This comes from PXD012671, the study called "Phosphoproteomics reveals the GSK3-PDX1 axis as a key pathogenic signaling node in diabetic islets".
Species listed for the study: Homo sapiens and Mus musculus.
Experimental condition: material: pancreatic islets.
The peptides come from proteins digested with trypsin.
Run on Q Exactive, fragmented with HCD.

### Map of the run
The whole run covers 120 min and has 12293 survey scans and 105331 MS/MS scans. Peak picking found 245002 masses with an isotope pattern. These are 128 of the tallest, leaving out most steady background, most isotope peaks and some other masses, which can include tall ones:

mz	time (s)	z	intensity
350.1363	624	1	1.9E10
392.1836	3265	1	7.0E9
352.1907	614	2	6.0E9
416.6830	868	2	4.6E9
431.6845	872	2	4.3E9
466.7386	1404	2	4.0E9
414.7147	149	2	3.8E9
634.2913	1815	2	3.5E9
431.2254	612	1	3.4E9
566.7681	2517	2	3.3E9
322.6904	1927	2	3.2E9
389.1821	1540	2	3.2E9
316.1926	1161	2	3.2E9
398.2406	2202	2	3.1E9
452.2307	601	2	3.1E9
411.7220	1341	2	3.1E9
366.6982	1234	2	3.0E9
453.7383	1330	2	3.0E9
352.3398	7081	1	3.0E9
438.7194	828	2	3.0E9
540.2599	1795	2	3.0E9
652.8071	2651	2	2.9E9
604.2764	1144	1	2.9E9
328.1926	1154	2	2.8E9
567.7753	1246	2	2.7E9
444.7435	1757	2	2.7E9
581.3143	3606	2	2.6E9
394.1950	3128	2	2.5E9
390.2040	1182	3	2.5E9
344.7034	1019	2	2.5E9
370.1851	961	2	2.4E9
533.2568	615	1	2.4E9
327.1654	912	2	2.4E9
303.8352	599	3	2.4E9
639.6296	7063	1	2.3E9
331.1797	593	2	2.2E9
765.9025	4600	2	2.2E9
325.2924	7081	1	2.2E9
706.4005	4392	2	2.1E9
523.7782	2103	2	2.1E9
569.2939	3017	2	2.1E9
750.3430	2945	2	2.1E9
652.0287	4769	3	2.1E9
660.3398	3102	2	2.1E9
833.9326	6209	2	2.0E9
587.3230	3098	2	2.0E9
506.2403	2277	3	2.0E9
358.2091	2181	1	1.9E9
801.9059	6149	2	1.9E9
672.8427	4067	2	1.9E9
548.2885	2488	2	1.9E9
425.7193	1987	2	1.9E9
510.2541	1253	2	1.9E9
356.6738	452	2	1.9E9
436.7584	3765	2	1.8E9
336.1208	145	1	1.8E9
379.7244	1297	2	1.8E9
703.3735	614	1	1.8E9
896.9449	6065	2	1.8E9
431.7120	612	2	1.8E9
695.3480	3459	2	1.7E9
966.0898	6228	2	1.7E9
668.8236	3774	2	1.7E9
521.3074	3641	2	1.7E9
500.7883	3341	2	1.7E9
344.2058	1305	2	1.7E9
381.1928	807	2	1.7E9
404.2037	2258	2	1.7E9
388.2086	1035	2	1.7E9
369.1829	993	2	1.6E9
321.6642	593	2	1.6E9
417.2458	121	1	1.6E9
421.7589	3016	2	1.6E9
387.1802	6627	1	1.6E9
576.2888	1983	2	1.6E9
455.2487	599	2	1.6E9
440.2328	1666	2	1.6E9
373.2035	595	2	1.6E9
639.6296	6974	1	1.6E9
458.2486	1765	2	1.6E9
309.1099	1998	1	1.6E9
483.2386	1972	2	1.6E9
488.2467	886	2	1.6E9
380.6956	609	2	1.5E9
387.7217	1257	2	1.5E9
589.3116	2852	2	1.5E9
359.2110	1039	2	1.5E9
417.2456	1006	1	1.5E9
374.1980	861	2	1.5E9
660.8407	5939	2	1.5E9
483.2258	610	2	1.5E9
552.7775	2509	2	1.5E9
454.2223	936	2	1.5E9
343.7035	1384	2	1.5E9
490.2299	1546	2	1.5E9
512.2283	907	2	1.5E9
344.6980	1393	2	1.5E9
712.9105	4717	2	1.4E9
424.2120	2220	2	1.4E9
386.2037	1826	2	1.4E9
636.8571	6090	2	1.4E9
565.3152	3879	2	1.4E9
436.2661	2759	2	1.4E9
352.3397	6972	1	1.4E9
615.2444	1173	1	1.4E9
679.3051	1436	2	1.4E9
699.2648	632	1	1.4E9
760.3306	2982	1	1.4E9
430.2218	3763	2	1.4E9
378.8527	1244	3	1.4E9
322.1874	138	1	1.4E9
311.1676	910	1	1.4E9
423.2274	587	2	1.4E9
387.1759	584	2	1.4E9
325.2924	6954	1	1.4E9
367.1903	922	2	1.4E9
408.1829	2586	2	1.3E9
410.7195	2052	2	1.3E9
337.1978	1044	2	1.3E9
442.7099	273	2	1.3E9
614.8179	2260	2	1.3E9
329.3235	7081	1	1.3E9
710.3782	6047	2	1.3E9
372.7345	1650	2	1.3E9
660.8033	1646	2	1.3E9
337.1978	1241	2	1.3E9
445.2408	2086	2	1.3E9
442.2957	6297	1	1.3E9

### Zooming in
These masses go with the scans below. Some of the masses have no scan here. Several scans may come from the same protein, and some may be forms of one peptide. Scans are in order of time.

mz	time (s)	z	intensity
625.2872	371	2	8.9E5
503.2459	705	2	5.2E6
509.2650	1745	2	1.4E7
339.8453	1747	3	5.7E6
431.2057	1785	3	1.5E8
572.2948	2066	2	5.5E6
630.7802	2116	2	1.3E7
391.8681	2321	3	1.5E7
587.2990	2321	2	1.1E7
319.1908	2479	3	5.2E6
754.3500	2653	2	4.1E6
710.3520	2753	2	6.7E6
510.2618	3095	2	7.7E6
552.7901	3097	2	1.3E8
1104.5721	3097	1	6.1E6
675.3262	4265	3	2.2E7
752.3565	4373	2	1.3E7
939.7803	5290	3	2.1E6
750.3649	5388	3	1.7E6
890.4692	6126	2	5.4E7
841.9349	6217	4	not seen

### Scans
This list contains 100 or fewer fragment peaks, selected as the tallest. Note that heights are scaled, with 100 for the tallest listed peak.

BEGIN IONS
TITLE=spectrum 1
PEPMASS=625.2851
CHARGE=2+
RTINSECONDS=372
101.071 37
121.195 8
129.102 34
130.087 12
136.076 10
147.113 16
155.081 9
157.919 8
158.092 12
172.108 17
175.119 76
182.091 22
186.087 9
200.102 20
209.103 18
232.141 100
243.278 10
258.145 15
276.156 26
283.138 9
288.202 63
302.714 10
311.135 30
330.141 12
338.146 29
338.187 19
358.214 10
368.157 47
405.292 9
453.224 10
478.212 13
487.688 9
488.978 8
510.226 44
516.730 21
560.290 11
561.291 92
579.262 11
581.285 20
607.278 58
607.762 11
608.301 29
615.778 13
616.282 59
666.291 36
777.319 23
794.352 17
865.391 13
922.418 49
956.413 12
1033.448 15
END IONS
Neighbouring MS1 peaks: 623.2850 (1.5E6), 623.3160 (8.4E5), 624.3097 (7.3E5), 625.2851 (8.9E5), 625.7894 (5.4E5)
Labelled peaks: 147.113 y1 +K, 276.156 y2 +E, 478.212 y4 +SD, 579.262 y5 +T, 666.291 y6 +S, 794.352 y7 +Q, 865.391 y8 +A, 922.418 y9 +G, 200.102 b2 +QA, 129.102 y1-H2O, 130.087 y1-NH3, 258.145 y2-H2O, 777.319 y7-NH3, 1033.448 y10-NH3, 516.730 y10-H2O++, 182.091 b2-H2O, 311.135 b3-NH3, 368.157 b4-NH3, 956.413 b10-H2O, 101.071 a1, 172.108 a2, 616.282 precursor-H2O++, 158.092 int QG-CO, 186.087 int QG
Candidate: QAQGAQSTSDEK
ID confidence: confident, 99%
Source protein: Phosphatidylinositol 4-phosphate 5-kinase type-1 gamma (PIP5K1C, O60331)

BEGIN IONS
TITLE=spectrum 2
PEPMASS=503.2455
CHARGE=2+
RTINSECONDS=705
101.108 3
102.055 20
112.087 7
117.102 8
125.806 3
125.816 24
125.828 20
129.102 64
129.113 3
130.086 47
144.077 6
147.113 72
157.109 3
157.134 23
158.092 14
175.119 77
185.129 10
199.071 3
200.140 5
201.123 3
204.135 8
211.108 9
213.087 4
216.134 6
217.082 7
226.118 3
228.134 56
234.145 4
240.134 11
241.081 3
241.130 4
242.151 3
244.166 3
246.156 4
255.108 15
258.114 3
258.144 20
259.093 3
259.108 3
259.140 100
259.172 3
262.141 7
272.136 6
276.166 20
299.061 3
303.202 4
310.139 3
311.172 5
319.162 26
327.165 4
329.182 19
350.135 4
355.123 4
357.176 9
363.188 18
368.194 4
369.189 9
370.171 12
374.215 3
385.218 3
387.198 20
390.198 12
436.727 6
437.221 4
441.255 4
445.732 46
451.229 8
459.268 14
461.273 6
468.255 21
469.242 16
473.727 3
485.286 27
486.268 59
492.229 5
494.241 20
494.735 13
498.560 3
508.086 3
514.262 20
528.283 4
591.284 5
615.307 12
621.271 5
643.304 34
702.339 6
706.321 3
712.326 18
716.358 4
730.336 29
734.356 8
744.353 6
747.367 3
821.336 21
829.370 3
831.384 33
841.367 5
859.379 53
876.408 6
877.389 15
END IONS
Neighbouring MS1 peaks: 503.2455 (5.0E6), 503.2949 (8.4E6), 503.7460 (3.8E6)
Labelled peaks: 147.113 y1 +K, 363.188 y3 +SE, 492.229 y4 +E, 621.271 y5 +E, 734.356 y6 +L, 445.732 y7++ +R, 272.136 b2 +DR, 385.218 b3 +L, 514.262 b4 +E, 643.304 b5 +E, 730.336 b6 +S, 859.379 b7 +E, 129.102 y1-H2O, 130.086 y1-NH3, 258.144 y2-H2O, 436.727 y7-H2O++, 437.221 y7-NH3++, 255.108 b2-NH3, 368.194 b3-NH3, 712.326 b6-H2O, 841.367 b7-H2O, 486.268 a4, 615.307 a5, 702.339 a6, 831.384 a7, 494.241 precursor-H2O++, 494.735 precursor-NH3++, 101.108 imm. K, 102.055 imm. E, 112.087 imm. R-NH3, 129.113 imm. R
Candidate: DRLEESEK
ID confidence: confident, 99%
Source protein: Kinesin-like protein KIF13B (KIF13B, Q9NQT8)

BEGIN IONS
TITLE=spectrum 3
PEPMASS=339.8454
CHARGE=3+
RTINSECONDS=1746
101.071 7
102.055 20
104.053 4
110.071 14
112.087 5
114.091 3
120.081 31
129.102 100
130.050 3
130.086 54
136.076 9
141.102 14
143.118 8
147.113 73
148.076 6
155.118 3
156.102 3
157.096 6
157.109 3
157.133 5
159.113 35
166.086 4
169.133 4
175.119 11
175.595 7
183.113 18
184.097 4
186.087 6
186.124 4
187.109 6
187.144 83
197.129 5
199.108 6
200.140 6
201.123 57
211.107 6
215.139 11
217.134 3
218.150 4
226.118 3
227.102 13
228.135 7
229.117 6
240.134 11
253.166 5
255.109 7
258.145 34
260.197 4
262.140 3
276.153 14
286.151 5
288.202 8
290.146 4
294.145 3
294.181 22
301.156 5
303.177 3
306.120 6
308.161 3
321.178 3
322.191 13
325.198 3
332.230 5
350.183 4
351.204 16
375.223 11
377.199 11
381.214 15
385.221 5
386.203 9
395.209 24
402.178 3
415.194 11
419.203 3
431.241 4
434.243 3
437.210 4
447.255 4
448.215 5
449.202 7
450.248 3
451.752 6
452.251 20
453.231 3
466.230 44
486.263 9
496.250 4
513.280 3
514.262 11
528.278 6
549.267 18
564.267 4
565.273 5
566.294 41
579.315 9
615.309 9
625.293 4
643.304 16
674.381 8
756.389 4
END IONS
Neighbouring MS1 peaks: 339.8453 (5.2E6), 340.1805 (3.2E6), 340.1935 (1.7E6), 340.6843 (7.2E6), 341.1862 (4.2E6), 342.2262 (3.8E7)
Labelled peaks: 147.113 y1 +K, 276.153 y2 +E, 375.223 y3 +V, 395.209 y6++ +REE, 451.752 y7++ +L, 229.117 b2 +DL, 385.221 b3 +R, 514.262 b4 +E, 643.304 b5 +E, 129.102 y1-H2O, 130.086 y1-NH3, 258.145 y2-H2O, 386.203 y6-H2O++, 211.107 b2-H2O, 496.250 b4-H2O, 625.293 b5-H2O, 201.123 a2, 486.263 a4, 615.309 a5, 415.194 int REE, 528.278 int LREE, 102.055 imm. E, 112.087 imm. R-NH3
Candidate: DLREEVEK
ID confidence: confident, 99%
Source protein: Kinesin-like protein KIF13B (KIF13B, Q9NQT8)

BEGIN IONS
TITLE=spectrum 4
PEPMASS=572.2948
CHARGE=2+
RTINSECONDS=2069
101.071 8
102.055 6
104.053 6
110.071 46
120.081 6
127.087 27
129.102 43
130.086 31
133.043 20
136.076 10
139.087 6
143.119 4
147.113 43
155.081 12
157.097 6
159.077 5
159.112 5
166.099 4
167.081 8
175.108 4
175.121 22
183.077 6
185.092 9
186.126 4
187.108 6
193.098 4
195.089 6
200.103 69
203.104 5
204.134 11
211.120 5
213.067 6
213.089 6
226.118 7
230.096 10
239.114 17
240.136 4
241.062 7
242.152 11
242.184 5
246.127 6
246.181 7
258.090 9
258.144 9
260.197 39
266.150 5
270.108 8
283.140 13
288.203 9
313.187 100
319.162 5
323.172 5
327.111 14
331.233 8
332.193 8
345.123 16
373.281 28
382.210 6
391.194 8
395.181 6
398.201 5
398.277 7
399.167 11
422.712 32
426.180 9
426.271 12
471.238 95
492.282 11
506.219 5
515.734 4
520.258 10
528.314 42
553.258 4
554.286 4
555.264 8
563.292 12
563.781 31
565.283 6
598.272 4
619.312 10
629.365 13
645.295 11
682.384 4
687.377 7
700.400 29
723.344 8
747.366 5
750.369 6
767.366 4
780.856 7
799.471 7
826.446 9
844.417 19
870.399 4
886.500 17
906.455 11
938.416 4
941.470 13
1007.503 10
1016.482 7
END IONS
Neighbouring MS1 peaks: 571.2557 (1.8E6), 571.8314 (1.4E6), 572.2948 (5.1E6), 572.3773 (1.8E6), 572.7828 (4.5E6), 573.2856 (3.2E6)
Labelled peaks: 147.113 y1 +K, 246.181 y2 +V, 528.314 y5 +PGQ, 629.365 y6 +T, 700.400 y7 +A, 799.471 y8 +V, 886.500 y9 +S, 492.282 y10++ +P, 258.090 b2 +C(+57.02)P, 345.123 b3 +S, 129.102 y1-H2O, 130.086 y1-NH3, 682.384 y7-H2O, 327.111 b3-H2O, 426.180 b4-H2O, 598.272 b6-H2O, 133.043 a1, 230.096 a2, 563.292 precursor-H2O++, 563.781 precursor-NH3++, 240.136 int SVA-H2O, 258.144 int SVA, 283.140 int PGQ, 382.210 int PGQV, 101.071 imm. Q
Candidate: C(+57.02)PSVATPGQVK
ID confidence: confident, 99%
Source protein: E3 ubiquitin-protein ligase RNF14 (RNF14, Q9UBS8)

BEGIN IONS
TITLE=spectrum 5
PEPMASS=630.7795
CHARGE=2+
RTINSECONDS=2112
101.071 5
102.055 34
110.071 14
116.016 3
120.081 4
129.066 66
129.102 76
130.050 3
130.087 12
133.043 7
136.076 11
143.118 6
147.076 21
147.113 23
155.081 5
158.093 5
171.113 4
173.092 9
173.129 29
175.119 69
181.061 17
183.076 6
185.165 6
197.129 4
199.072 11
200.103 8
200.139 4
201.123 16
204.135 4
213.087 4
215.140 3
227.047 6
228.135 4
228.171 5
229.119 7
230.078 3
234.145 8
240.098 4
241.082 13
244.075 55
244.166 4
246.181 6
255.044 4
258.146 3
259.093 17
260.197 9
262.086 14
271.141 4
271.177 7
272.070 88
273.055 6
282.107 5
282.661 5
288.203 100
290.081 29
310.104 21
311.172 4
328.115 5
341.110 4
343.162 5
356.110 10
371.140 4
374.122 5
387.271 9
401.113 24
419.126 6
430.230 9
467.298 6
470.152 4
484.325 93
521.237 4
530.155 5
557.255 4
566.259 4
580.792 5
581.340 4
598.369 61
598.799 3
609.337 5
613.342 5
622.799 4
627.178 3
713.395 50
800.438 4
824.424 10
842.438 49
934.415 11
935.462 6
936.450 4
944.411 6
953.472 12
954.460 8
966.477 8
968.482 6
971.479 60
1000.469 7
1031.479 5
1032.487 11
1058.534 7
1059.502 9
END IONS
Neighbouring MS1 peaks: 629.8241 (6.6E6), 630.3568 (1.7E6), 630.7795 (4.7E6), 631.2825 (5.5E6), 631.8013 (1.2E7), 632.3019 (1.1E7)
Labelled peaks: 175.119 y1 +R, 288.203 y2 +I, 387.271 y3 +V, 484.325 y4 +P, 598.369 y5 +N, 713.395 y6 +D, 842.438 y7 +E, 971.479 y8 +E, 566.259 y9++ +C(+57.02), 290.081 b2 +EC(+57.02), 419.126 b3 +E, 158.093 y1-NH3, 271.177 y2-NH3, 467.298 y4-NH3, 581.340 y5-NH3, 824.424 y7-H2O, 953.472 y8-H2O, 954.460 y8-NH3, 557.255 y9-H2O++, 272.070 b2-H2O, 401.113 b3-H2O, 530.155 b4-H2O, 102.055 a1, 262.086 a2, 197.129 int PV, 230.078 int DN, 241.082 int EE-H2O, 259.093 int EE, 311.172 int NPV, 356.110 int EED-H2O, 374.122 int EED, 133.043 imm. C(cam)
Candidate: EC(+57.02)EEDNPVIR
ID confidence: confident, 99%
Source protein: Kinesin-like protein KIF13B (KIF13B, Q9NQT8)

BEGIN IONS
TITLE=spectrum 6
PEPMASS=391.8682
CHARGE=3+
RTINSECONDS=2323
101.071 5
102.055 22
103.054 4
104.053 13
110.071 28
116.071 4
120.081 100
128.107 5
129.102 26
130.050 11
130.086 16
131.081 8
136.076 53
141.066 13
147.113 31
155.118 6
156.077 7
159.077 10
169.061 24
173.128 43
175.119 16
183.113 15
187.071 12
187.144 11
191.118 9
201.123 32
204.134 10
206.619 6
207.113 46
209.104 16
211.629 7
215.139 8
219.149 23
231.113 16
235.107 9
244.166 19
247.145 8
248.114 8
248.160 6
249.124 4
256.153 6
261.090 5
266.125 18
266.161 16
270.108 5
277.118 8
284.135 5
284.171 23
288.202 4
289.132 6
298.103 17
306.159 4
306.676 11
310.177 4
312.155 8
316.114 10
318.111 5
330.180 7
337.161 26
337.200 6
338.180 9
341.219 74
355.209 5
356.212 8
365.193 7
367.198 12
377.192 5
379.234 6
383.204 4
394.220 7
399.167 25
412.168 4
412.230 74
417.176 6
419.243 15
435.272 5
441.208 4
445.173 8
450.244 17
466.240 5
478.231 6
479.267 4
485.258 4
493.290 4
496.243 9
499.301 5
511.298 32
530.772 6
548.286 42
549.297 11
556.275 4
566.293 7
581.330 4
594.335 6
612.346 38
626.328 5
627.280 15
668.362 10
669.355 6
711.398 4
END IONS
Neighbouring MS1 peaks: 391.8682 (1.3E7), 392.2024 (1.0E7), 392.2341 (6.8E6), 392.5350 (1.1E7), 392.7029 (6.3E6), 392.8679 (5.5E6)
Labelled peaks: 147.113 y1 +K, 284.171 y2 +H, 355.209 y3 +A, 412.230 y4 +G, 206.619 y4++, 511.298 y5 +V, 256.153 y5++, 612.346 y6 +T, 306.676 y6++, 356.212 y7++ +V, 187.071 b2 +EG, 316.114 b3 +E, 129.102 y1-H2O, 130.086 y1-NH3, 266.161 y2-H2O, 337.200 y3-H2O, 338.180 y3-NH3, 394.220 y4-H2O, 594.335 y6-H2O, 485.258 y9-H2O++, 169.061 b2-H2O, 298.103 b3-H2O, 445.173 b4-H2O, 102.055 a1, 159.077 a2, 266.125 int GAH, 365.193 int VGAH, 110.071 imm. H, 120.081 imm. F
Candidate: EGEFVTVGAHK
ID confidence: confident, 99%
Source protein: Kinesin-like protein KIF13B (KIF13B, Q9NQT8)
Likely also present: AHQLVMEGYK, 3+, precursor 392.53. Ions: 209.104 b2, 310.177 y2, 337.161 b3, 367.198 y3, 450.244 b4, 496.243 y4, 627.280 y5

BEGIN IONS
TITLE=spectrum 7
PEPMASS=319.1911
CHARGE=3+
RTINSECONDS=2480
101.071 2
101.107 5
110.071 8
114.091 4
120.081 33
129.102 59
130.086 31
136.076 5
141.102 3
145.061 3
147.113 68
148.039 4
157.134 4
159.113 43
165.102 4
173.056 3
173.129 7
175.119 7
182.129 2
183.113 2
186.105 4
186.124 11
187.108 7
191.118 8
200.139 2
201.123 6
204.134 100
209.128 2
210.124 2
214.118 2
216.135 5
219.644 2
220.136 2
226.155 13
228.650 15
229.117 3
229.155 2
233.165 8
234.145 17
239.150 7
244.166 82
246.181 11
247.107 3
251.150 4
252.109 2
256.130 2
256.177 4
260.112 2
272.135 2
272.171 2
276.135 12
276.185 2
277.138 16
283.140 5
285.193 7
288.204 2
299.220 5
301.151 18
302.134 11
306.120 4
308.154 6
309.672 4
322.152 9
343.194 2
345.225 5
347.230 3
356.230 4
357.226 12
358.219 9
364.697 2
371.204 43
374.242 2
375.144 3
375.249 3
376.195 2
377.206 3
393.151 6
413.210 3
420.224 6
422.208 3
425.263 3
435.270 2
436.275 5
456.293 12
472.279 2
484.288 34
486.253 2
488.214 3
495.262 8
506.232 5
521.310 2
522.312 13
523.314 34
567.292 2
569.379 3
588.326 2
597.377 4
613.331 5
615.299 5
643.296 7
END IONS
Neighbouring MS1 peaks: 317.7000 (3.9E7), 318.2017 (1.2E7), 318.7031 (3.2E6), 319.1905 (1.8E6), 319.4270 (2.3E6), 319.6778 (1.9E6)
Labelled peaks: 147.113 y1 +K, 244.166 y2 +P, 472.279 y4 +LD, 256.177 b2 +VR, 371.204 b3 +D, 186.105 b3++, 484.288 b4 +L, 597.377 b5 +L, 129.102 y1-H2O, 130.086 y1-NH3, 226.155 y2-H2O, 239.150 b2-NH3, 120.081 b2-NH3++, 456.293 a4, 569.379 a5, 101.107 imm. K
Candidate: VRDLLDPK
ID confidence: confident, 98%
Source protein: Kinesin-like protein KIF13B (KIF13B, Q9NQT8) (or a close relative)

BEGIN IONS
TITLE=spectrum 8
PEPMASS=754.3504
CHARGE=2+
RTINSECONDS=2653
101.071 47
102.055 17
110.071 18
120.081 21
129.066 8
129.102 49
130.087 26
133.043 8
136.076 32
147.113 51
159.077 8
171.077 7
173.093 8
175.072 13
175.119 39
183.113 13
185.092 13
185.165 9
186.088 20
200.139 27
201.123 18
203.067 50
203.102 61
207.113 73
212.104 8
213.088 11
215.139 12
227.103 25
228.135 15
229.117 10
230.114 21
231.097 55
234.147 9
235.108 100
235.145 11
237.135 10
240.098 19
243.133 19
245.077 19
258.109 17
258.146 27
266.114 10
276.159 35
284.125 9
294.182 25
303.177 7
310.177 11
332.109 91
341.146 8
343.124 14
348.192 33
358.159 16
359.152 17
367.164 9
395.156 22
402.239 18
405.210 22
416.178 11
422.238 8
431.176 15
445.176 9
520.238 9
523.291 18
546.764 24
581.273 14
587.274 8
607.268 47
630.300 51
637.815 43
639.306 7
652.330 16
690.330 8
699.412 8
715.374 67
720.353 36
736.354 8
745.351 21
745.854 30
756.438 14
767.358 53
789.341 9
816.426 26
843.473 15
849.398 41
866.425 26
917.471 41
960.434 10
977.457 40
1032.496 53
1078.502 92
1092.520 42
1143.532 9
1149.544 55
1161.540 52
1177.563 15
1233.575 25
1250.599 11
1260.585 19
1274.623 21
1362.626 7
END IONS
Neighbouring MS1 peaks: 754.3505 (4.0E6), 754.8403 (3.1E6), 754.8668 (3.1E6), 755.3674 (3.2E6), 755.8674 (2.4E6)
Labelled peaks: 147.113 y1 +K, 294.182 y2 +F, 422.238 y3 +Q, 523.291 y4 +T, 652.330 y5 +E, 767.358 y6 +D, 866.425 y7 +V, 1092.520 y9 +PQ(+0.98), 546.764 y9++, 1149.544 y10 +G, 639.306 y11++ +Q, 231.097 b2 +TE, 359.152 b3 +Q, 416.178 b4 +G, 129.102 y1-H2O, 130.087 y1-NH3, 405.210 y3-NH3, 849.398 y7-NH3, 977.457 y8-H2O, 1260.585 y11-NH3, 630.300 y11-H2O++, 213.088 b2-H2O, 341.146 b3-H2O, 203.102 a2, 745.351 precursor-H2O++, 284.125 int GPQ(+0.98), 101.071 imm. Q, 102.055 imm. E, 120.081 imm. F, 745.854 precursor-H2O++ iso1
Candidate: TEQGPQ(+0.98)VDETQFK
ID confidence: probable, 95%
Source protein: Aldehyde dehydrogenase, mitochondrial (ALDH2, P05091)

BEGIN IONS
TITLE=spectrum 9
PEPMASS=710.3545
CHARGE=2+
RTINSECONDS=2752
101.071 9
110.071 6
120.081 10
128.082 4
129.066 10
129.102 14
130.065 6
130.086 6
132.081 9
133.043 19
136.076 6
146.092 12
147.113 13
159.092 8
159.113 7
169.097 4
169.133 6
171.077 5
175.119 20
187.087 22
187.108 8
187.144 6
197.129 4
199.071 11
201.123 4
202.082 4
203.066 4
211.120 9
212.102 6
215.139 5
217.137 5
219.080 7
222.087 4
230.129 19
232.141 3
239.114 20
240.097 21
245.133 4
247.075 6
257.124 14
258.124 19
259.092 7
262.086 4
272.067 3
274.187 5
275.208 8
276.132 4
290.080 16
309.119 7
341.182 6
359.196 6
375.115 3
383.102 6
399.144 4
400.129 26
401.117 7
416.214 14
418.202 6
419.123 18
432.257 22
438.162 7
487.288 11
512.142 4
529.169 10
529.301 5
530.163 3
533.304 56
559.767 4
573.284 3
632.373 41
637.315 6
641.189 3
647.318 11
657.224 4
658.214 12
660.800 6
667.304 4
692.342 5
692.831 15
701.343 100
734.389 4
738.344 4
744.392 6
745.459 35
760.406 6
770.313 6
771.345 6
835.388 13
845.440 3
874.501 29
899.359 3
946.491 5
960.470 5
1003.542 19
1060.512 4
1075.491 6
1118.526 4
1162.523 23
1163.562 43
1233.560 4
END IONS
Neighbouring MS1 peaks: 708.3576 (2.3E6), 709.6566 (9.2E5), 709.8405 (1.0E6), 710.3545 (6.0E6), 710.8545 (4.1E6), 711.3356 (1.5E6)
Labelled peaks: 175.119 y1 +R, 274.187 y2 +V, 432.257 y4 +GT, 533.304 y5 +T, 632.373 y6 +V, 745.459 y7 +L, 874.501 y8 +E, 1003.542 y9 +E, 257.124 b2 +QQ, 573.284 y10-H2O++, 637.315 y11-H2O++, 239.114 b2-H2O, 240.097 b2-NH3, 399.144 b3-H2O, 400.129 b3-NH3, 529.169 b4-NH3, 657.224 b5-H2O, 658.214 b5-NH3, 770.313 b6-H2O, 101.071 a1, 701.343 precursor-H2O++, 201.123 int VT, 259.092 int EE, 262.086 int C(+57.02)E-CO, 290.080 int C(+57.02)E, 419.123 int C(+57.02)EE, 133.043 imm. C(cam)
Candidate: QQC(+57.02)EELVTGTVR
ID confidence: probable, 90%
Source protein: Sorting nexin-4 (SNX4, O95219)

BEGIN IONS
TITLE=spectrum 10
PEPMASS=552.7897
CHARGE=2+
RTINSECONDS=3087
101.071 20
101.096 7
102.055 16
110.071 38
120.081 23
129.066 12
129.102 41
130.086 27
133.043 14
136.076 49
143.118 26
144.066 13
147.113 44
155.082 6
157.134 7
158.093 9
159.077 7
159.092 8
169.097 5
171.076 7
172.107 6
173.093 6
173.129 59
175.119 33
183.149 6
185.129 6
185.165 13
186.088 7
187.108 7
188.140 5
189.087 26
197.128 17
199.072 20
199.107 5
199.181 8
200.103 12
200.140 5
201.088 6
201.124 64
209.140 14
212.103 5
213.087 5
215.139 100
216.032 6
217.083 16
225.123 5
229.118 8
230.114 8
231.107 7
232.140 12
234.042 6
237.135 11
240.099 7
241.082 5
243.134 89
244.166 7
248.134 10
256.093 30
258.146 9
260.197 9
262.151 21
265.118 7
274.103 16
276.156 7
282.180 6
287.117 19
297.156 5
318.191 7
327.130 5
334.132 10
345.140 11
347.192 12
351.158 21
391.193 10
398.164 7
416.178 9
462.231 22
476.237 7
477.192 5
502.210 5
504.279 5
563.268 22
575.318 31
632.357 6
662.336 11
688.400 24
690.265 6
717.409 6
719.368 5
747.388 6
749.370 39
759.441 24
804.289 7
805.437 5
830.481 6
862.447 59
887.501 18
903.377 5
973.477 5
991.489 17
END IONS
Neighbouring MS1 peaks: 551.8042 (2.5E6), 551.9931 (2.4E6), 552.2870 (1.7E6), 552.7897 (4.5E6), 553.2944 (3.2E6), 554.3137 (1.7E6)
Labelled peaks: 147.113 y1 +K, 276.156 y2 +E, 347.192 y3 +A, 476.237 y4 +E, 563.268 y5 +S, 662.336 y6 +V, 749.370 y7 +S, 862.447 y8 +I, 991.489 y9 +E, 243.134 b2 +IE, 129.102 y1-H2O, 130.086 y1-NH3, 258.146 y2-H2O, 973.477 y9-H2O, 225.123 b2-H2O, 215.139 a2, 102.055 imm. E
Candidate: IEISVSEAEK
ID confidence: probable, 90%
Source protein: Sorting nexin-4 (SNX4, O95219)
Likely also present: DTGAALLAESR, 2+, precursor 552.29. Ions: 175.119 y1, 217.083 b2, 262.151 y2, 274.103 b3, 345.140 b4, 391.193 y3, 416.178 b5, 462.231 y4, 575.318 y5, 688.400 y6, 759.441 y7, 887.501 y9

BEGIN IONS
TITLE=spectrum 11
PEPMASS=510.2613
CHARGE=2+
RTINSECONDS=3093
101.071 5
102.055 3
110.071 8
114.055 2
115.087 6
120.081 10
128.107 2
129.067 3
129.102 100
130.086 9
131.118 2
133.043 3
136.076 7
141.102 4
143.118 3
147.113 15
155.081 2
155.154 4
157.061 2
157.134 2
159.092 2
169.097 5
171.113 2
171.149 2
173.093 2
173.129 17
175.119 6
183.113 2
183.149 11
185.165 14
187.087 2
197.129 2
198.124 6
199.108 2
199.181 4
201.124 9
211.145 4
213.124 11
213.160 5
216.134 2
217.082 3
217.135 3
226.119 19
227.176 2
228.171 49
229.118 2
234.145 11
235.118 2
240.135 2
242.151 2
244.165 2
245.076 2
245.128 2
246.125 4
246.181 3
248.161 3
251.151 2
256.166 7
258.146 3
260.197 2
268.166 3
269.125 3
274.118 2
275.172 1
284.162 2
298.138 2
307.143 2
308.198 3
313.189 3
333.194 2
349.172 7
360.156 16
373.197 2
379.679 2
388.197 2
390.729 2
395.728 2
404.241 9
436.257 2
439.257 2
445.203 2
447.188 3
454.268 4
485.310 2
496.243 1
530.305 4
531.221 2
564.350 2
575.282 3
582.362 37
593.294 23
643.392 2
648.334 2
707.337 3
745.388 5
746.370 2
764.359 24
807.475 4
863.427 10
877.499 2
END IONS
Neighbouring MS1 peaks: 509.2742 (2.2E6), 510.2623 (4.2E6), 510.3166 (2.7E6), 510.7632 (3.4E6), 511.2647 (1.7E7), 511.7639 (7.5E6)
Labelled peaks: 147.113 y1 +K, 234.145 y2 +S, 349.172 y3 +D, 496.243 y4 +F, 593.294 y5 +P, 707.337 y6 +N, 764.359 y7 +G, 863.427 y8 +V, 256.166 b2 +(+57.02)-VV, 313.189 b3 +G, 130.086 y1-NH3, 216.134 y2-H2O, 575.282 y5-H2O, 129.102 a1, 228.171 a2, 217.135 int PF-CO, 245.128 int PF, 269.125 int GNP, 360.156 int PFD, 447.188 int PFDS, 120.081 imm. F
Candidate: (+57.02)-VVGNPFDSK
ID confidence: probable, 90%
Source protein: Aldehyde dehydrogenase, mitochondrial (ALDH2, P05091)

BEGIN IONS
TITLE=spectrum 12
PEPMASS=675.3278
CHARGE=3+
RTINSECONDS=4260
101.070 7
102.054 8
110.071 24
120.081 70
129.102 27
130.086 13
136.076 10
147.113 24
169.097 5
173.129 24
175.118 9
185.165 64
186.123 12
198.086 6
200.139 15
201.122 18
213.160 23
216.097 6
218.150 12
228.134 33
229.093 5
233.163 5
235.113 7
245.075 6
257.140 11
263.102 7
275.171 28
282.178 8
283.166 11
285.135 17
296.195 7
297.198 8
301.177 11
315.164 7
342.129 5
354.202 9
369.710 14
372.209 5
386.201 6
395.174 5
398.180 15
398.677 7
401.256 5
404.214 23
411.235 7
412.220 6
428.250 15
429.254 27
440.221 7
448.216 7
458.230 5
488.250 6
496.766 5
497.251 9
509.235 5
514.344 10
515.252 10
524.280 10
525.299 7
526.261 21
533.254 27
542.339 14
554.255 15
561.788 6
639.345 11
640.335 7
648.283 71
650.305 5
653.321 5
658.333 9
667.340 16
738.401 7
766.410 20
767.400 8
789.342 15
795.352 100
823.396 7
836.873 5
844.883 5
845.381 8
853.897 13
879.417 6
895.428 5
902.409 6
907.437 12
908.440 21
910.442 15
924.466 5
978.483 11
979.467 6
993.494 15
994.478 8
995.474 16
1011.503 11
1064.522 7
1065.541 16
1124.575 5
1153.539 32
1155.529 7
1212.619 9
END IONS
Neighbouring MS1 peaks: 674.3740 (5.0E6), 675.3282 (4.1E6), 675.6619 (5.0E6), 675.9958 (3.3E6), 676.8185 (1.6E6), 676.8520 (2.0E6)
Labelled peaks: nothing assigned
Candidate: unknown

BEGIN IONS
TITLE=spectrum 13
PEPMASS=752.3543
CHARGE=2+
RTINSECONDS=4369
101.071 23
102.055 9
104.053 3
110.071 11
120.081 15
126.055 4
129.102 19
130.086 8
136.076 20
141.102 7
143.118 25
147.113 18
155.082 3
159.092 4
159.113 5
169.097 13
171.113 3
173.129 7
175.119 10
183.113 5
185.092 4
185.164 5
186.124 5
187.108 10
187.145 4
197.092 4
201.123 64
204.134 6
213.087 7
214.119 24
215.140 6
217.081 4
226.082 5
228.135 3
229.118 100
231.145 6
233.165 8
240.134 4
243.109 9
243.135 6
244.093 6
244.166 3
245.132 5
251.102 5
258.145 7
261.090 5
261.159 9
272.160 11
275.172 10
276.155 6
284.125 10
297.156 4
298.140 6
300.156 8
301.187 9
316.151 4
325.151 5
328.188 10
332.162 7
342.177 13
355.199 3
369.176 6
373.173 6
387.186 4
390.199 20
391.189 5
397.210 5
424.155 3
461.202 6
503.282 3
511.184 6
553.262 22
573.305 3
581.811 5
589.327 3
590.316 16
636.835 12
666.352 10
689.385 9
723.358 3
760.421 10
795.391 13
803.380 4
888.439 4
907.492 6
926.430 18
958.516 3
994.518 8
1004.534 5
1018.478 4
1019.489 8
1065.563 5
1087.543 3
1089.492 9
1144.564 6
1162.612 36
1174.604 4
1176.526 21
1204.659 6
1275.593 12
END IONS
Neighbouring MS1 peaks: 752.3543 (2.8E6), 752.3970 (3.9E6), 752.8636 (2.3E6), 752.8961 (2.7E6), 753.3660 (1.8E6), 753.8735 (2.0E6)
Labelled peaks: 147.113 y1 +K, 276.155 y2 +E, 390.199 y3 +N, 553.262 y4 +Y, 666.352 y5 +I, 795.391 y6 +E, 926.430 y7 +M, 1089.492 y8 +Y, 1176.526 y9 +S, 1275.593 y10 +V, 229.118 b2 +VE, 328.188 b3 +V, 129.102 y1-H2O, 130.086 y1-NH3, 258.145 y2-H2O, 373.173 y3-NH3, 397.210 b4-H2O, 201.123 a2, 298.140 int EVS-H2O, 316.151 int EVS, 424.155 int YME, 511.184 int SYME, 102.055 imm. E, 104.053 imm. M, 136.076 imm. Y
Candidate: VEVSYMEIYNEK
ID confidence: confident, 99%
Source protein: Kinesin-like protein KIF13B (KIF13B, Q9NQT8) (or a close relative)

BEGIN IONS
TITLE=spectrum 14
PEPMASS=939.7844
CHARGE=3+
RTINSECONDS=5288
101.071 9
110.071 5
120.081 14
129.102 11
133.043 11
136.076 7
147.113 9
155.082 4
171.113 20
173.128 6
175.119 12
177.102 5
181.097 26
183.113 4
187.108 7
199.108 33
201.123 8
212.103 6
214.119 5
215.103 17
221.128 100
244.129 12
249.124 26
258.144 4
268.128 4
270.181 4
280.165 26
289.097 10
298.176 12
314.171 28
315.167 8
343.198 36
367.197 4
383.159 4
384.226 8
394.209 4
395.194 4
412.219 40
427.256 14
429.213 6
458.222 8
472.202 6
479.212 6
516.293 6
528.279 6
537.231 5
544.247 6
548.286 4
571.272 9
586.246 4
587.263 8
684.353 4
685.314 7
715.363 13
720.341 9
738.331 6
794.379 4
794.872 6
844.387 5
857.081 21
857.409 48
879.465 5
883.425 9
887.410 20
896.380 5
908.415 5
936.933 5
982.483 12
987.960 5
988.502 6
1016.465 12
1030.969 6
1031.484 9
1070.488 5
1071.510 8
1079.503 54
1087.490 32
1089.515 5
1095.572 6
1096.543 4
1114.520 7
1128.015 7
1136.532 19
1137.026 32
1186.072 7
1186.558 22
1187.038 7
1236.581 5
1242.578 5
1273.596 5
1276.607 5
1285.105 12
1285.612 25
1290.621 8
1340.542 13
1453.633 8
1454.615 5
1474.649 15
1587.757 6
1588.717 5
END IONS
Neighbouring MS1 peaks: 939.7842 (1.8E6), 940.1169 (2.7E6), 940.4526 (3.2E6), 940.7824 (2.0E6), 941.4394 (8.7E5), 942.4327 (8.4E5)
Labelled peaks: 147.113 y1 +K, 244.129 y2 +D(-18.01), 343.198 y3 +V, 458.222 y4 +D, 587.263 y5 +E, 715.363 y6 +K, 887.410 y8 +GD, 1016.465 y9 +E, 1087.490 y10 +A, 544.247 y10++, 1186.558 y11 +V, 1474.649 y13 +C(+57.02)Q, 794.379 y14++ +I, 908.415 y16++ +EV, 936.933 y17++ +G, 1030.969 y19++ +ST, 1079.503 y20++ +P, 1136.532 y21++ +N, 1236.581 y23++ +TV, 1285.105 y24++ +P, 249.124 b2 +TF, 129.102 y1-H2O, 1070.488 y20-H2O++, 1128.015 y21-NH3++, 1276.607 y24-NH3++, 429.213 b4-H2O, 528.279 b5-H2O, 221.128 a2, 171.113 int VA, 173.128 int TV-CO, 181.097 int PT-H2O, 183.113 int TV-H2O, 187.108 int DV-CO, 199.108 int PT, 201.123 int TV, 212.103 int NP, 214.119 int VN, 215.103 int DV, 258.144 int KE, 280.165 int PTV-H2O, 289.097 int C(+57.02)Q, 298.176 int PTV, 315.167 int TVN, 412.219 int PTVN, 472.202 int PSTGE, 571.272 int PSTGEV, 101.071 imm. Q, 120.081 imm. F, 133.043 imm. C(cam), 1137.026 y21++ iso1, 1285.612 y24++ iso1
Candidate: TFPTVNPSTGEVIC(+57.02)QVAEGDKEDVD(-18.01)K
ID confidence: probable, 85%
Source protein: Aldehyde dehydrogenase, mitochondrial (ALDH2, P05091)

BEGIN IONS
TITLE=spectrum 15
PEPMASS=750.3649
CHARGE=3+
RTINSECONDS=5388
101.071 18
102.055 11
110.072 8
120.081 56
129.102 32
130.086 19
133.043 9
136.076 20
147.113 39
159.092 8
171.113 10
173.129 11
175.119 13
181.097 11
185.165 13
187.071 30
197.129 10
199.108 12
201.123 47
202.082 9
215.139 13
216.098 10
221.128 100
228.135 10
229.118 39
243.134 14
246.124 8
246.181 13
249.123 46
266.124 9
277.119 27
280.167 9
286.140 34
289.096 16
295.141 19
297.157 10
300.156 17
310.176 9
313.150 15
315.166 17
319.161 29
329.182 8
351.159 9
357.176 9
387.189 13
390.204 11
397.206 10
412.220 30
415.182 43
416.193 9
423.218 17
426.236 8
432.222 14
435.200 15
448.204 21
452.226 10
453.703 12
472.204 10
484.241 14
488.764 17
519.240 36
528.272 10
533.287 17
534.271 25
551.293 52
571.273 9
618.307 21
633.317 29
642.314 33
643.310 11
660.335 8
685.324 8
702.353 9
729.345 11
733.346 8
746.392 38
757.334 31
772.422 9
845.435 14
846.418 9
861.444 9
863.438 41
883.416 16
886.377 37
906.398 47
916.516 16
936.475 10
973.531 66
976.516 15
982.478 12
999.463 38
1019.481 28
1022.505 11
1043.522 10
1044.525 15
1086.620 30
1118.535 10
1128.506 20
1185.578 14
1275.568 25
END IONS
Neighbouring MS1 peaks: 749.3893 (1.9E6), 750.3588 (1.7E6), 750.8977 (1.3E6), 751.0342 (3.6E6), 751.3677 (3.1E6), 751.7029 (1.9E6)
Compared with scan 14, this peptide measures about 568.26 Da lighter. The peaks in common include that scan's b2 and y1. Moved by the same mass: that scan's y9 to 448.204 (y4 here), y10 to 519.240 (y5 here), y11 to 618.307 (y6 here), y13 to 906.398 (y8 here).
Labelled peaks: 147.113 y1 +K, 319.161 y3 +GD, 448.204 y4 +E, 519.240 y5 +A, 618.307 y6 +V, 906.398 y8 +C(+57.02)Q, 453.703 y8++, 1019.481 y9 +I, 249.123 b2 +TF, 660.335 b6, 129.102 y1-H2O, 130.086 y1-NH3, 729.345 y7-NH3, 643.310 b6-NH3, 221.128 a2, 286.140 int PST, 297.157 int TVN-H2O, 300.156 int VAE, 315.166 int TVN, 357.176 int VAEG, 387.189 int TGEV, 412.220 int PTVN, 472.204 int PSTGE, 571.273 int PSTGEV, 101.071 imm. Q, 102.055 imm. E, 120.081 imm. F, 133.043 imm. C(cam)
Candidate: TFPTVNPSTGEVIC(+57.02)QVAEGDK
ID confidence: confident, 99%
Source protein: Aldehyde dehydrogenase, mitochondrial (ALDH2, P05091)

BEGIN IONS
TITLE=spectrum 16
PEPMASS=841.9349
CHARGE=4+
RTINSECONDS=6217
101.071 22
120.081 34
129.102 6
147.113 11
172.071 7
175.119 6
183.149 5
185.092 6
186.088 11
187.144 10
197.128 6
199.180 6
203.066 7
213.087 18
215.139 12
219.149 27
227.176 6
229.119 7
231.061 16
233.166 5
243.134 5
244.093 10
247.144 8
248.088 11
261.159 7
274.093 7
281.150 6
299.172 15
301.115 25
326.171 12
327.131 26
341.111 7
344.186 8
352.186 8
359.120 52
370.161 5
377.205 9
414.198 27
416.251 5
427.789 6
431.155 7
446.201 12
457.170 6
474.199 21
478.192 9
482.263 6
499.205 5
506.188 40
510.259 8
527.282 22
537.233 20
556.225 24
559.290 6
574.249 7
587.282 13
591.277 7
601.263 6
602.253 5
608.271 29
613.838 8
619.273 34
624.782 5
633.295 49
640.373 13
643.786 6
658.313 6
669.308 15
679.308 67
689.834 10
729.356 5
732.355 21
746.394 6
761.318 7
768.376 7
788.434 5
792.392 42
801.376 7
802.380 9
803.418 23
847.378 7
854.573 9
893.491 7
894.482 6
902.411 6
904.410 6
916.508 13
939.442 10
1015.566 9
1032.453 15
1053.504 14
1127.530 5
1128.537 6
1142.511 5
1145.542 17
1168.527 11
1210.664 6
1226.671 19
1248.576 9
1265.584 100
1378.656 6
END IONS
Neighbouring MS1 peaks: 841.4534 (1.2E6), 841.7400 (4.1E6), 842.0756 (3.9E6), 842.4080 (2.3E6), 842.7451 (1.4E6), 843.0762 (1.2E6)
Labelled peaks: 175.119 y1 +R, 231.061 b2 +DD, 359.120 b3 +Q, 506.188 b4 +F, 619.273 b5 +L, 732.355 b6 +L, 847.378 b7 +D, 904.410 b8 +G, 1032.453 b9 +Q, 1145.542 b10 +L, 341.111 b3-H2O, 601.263 b5-H2O, 602.253 b5-NH3, 1127.530 b10-H2O, 203.066 a2, 478.192 a4, 591.277 a5, 299.172 int GQL, 301.115 int DGQ, 326.171 int LPD, 414.198 int LDGQ, 101.071 imm. Q, 120.081 imm. F, 1128.537 b10-H2O iso1
Candidate: DDQFLLDGQLLPDN(+0.98)FIAAC(+57.02)TEKKIPVVFR as its M+1 isotope
ID confidence: likely, 75%
Alternatives: DDQFLLDGQLLPDNFIAAC(+57.02)TEKKIPVVFR as its M+2 isotope (unlikely, 15%)
Source protein: S-formylglutathione hydrolase (ESD, P10768)

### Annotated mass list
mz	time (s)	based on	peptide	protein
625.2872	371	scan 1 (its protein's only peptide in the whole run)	QAQGAQSTSDEK	PIP5K1C (rests on one peptide)
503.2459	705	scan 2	DRLEESEK	KIF13B
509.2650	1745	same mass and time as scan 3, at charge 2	DLREEVEK	KIF13B
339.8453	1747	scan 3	DLREEVEK	KIF13B
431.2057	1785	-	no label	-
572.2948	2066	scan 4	C(+57.02)PSVATPGQVK	RNF14
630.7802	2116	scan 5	EC(+57.02)EEDNPVIR	KIF13B
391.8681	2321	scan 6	EGEFVTVGAHK	KIF13B
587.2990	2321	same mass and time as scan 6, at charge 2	EGEFVTVGAHK	KIF13B
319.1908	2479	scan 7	VRDLLDPK	KIF13B (or a close relative)
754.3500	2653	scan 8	TEQGPQ(+0.98)VDETQFK	ALDH2
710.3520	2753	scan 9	QQC(+57.02)EELVTGTVR	SNX4
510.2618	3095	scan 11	(+57.02)-VVGNPFDSK	ALDH2
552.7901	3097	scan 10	IEISVSEAEK	SNX4
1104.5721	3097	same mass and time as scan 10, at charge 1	IEISVSEAEK	SNX4
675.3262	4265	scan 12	no label	-
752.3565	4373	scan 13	VEVSYMEIYNEK	KIF13B (or a close relative)
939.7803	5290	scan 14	TFPTVNPSTGEVIC(+57.02)QVAEGDKEDVD(-18.01)K	ALDH2
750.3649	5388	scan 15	TFPTVNPSTGEVIC(+57.02)QVAEGDK	ALDH2
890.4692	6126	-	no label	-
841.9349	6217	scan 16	DDQFLLDGQLLPDN(+0.98)FIAAC(+57.02)TEKKIPVVFR as its M+1 isotope (uncertain)	ESD

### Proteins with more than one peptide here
- Scans 2, 3, 5, 6, 7 and 13: 6 peptides of Kinesin-like protein KIF13B (KIF13B, Q9NQT8). These scans cover residues 146-165, 370-377, 395-402, 772-781 and 1703-1713 of its 1826 residues. 2 of the peptides could also come from a close relative.
- Scans 8, 11, 14 and 15: 4 peptides of Aldehyde dehydrogenase, mitochondrial (ALDH2, P05091). These scans cover residues 53-78 and 347-368 of its 517 residues.
- Scans 9 and 10: 2 peptides of Sorting nexin-4 (SNX4, O95219). These scans cover residues 58-67 and 340-351 of its 450 residues.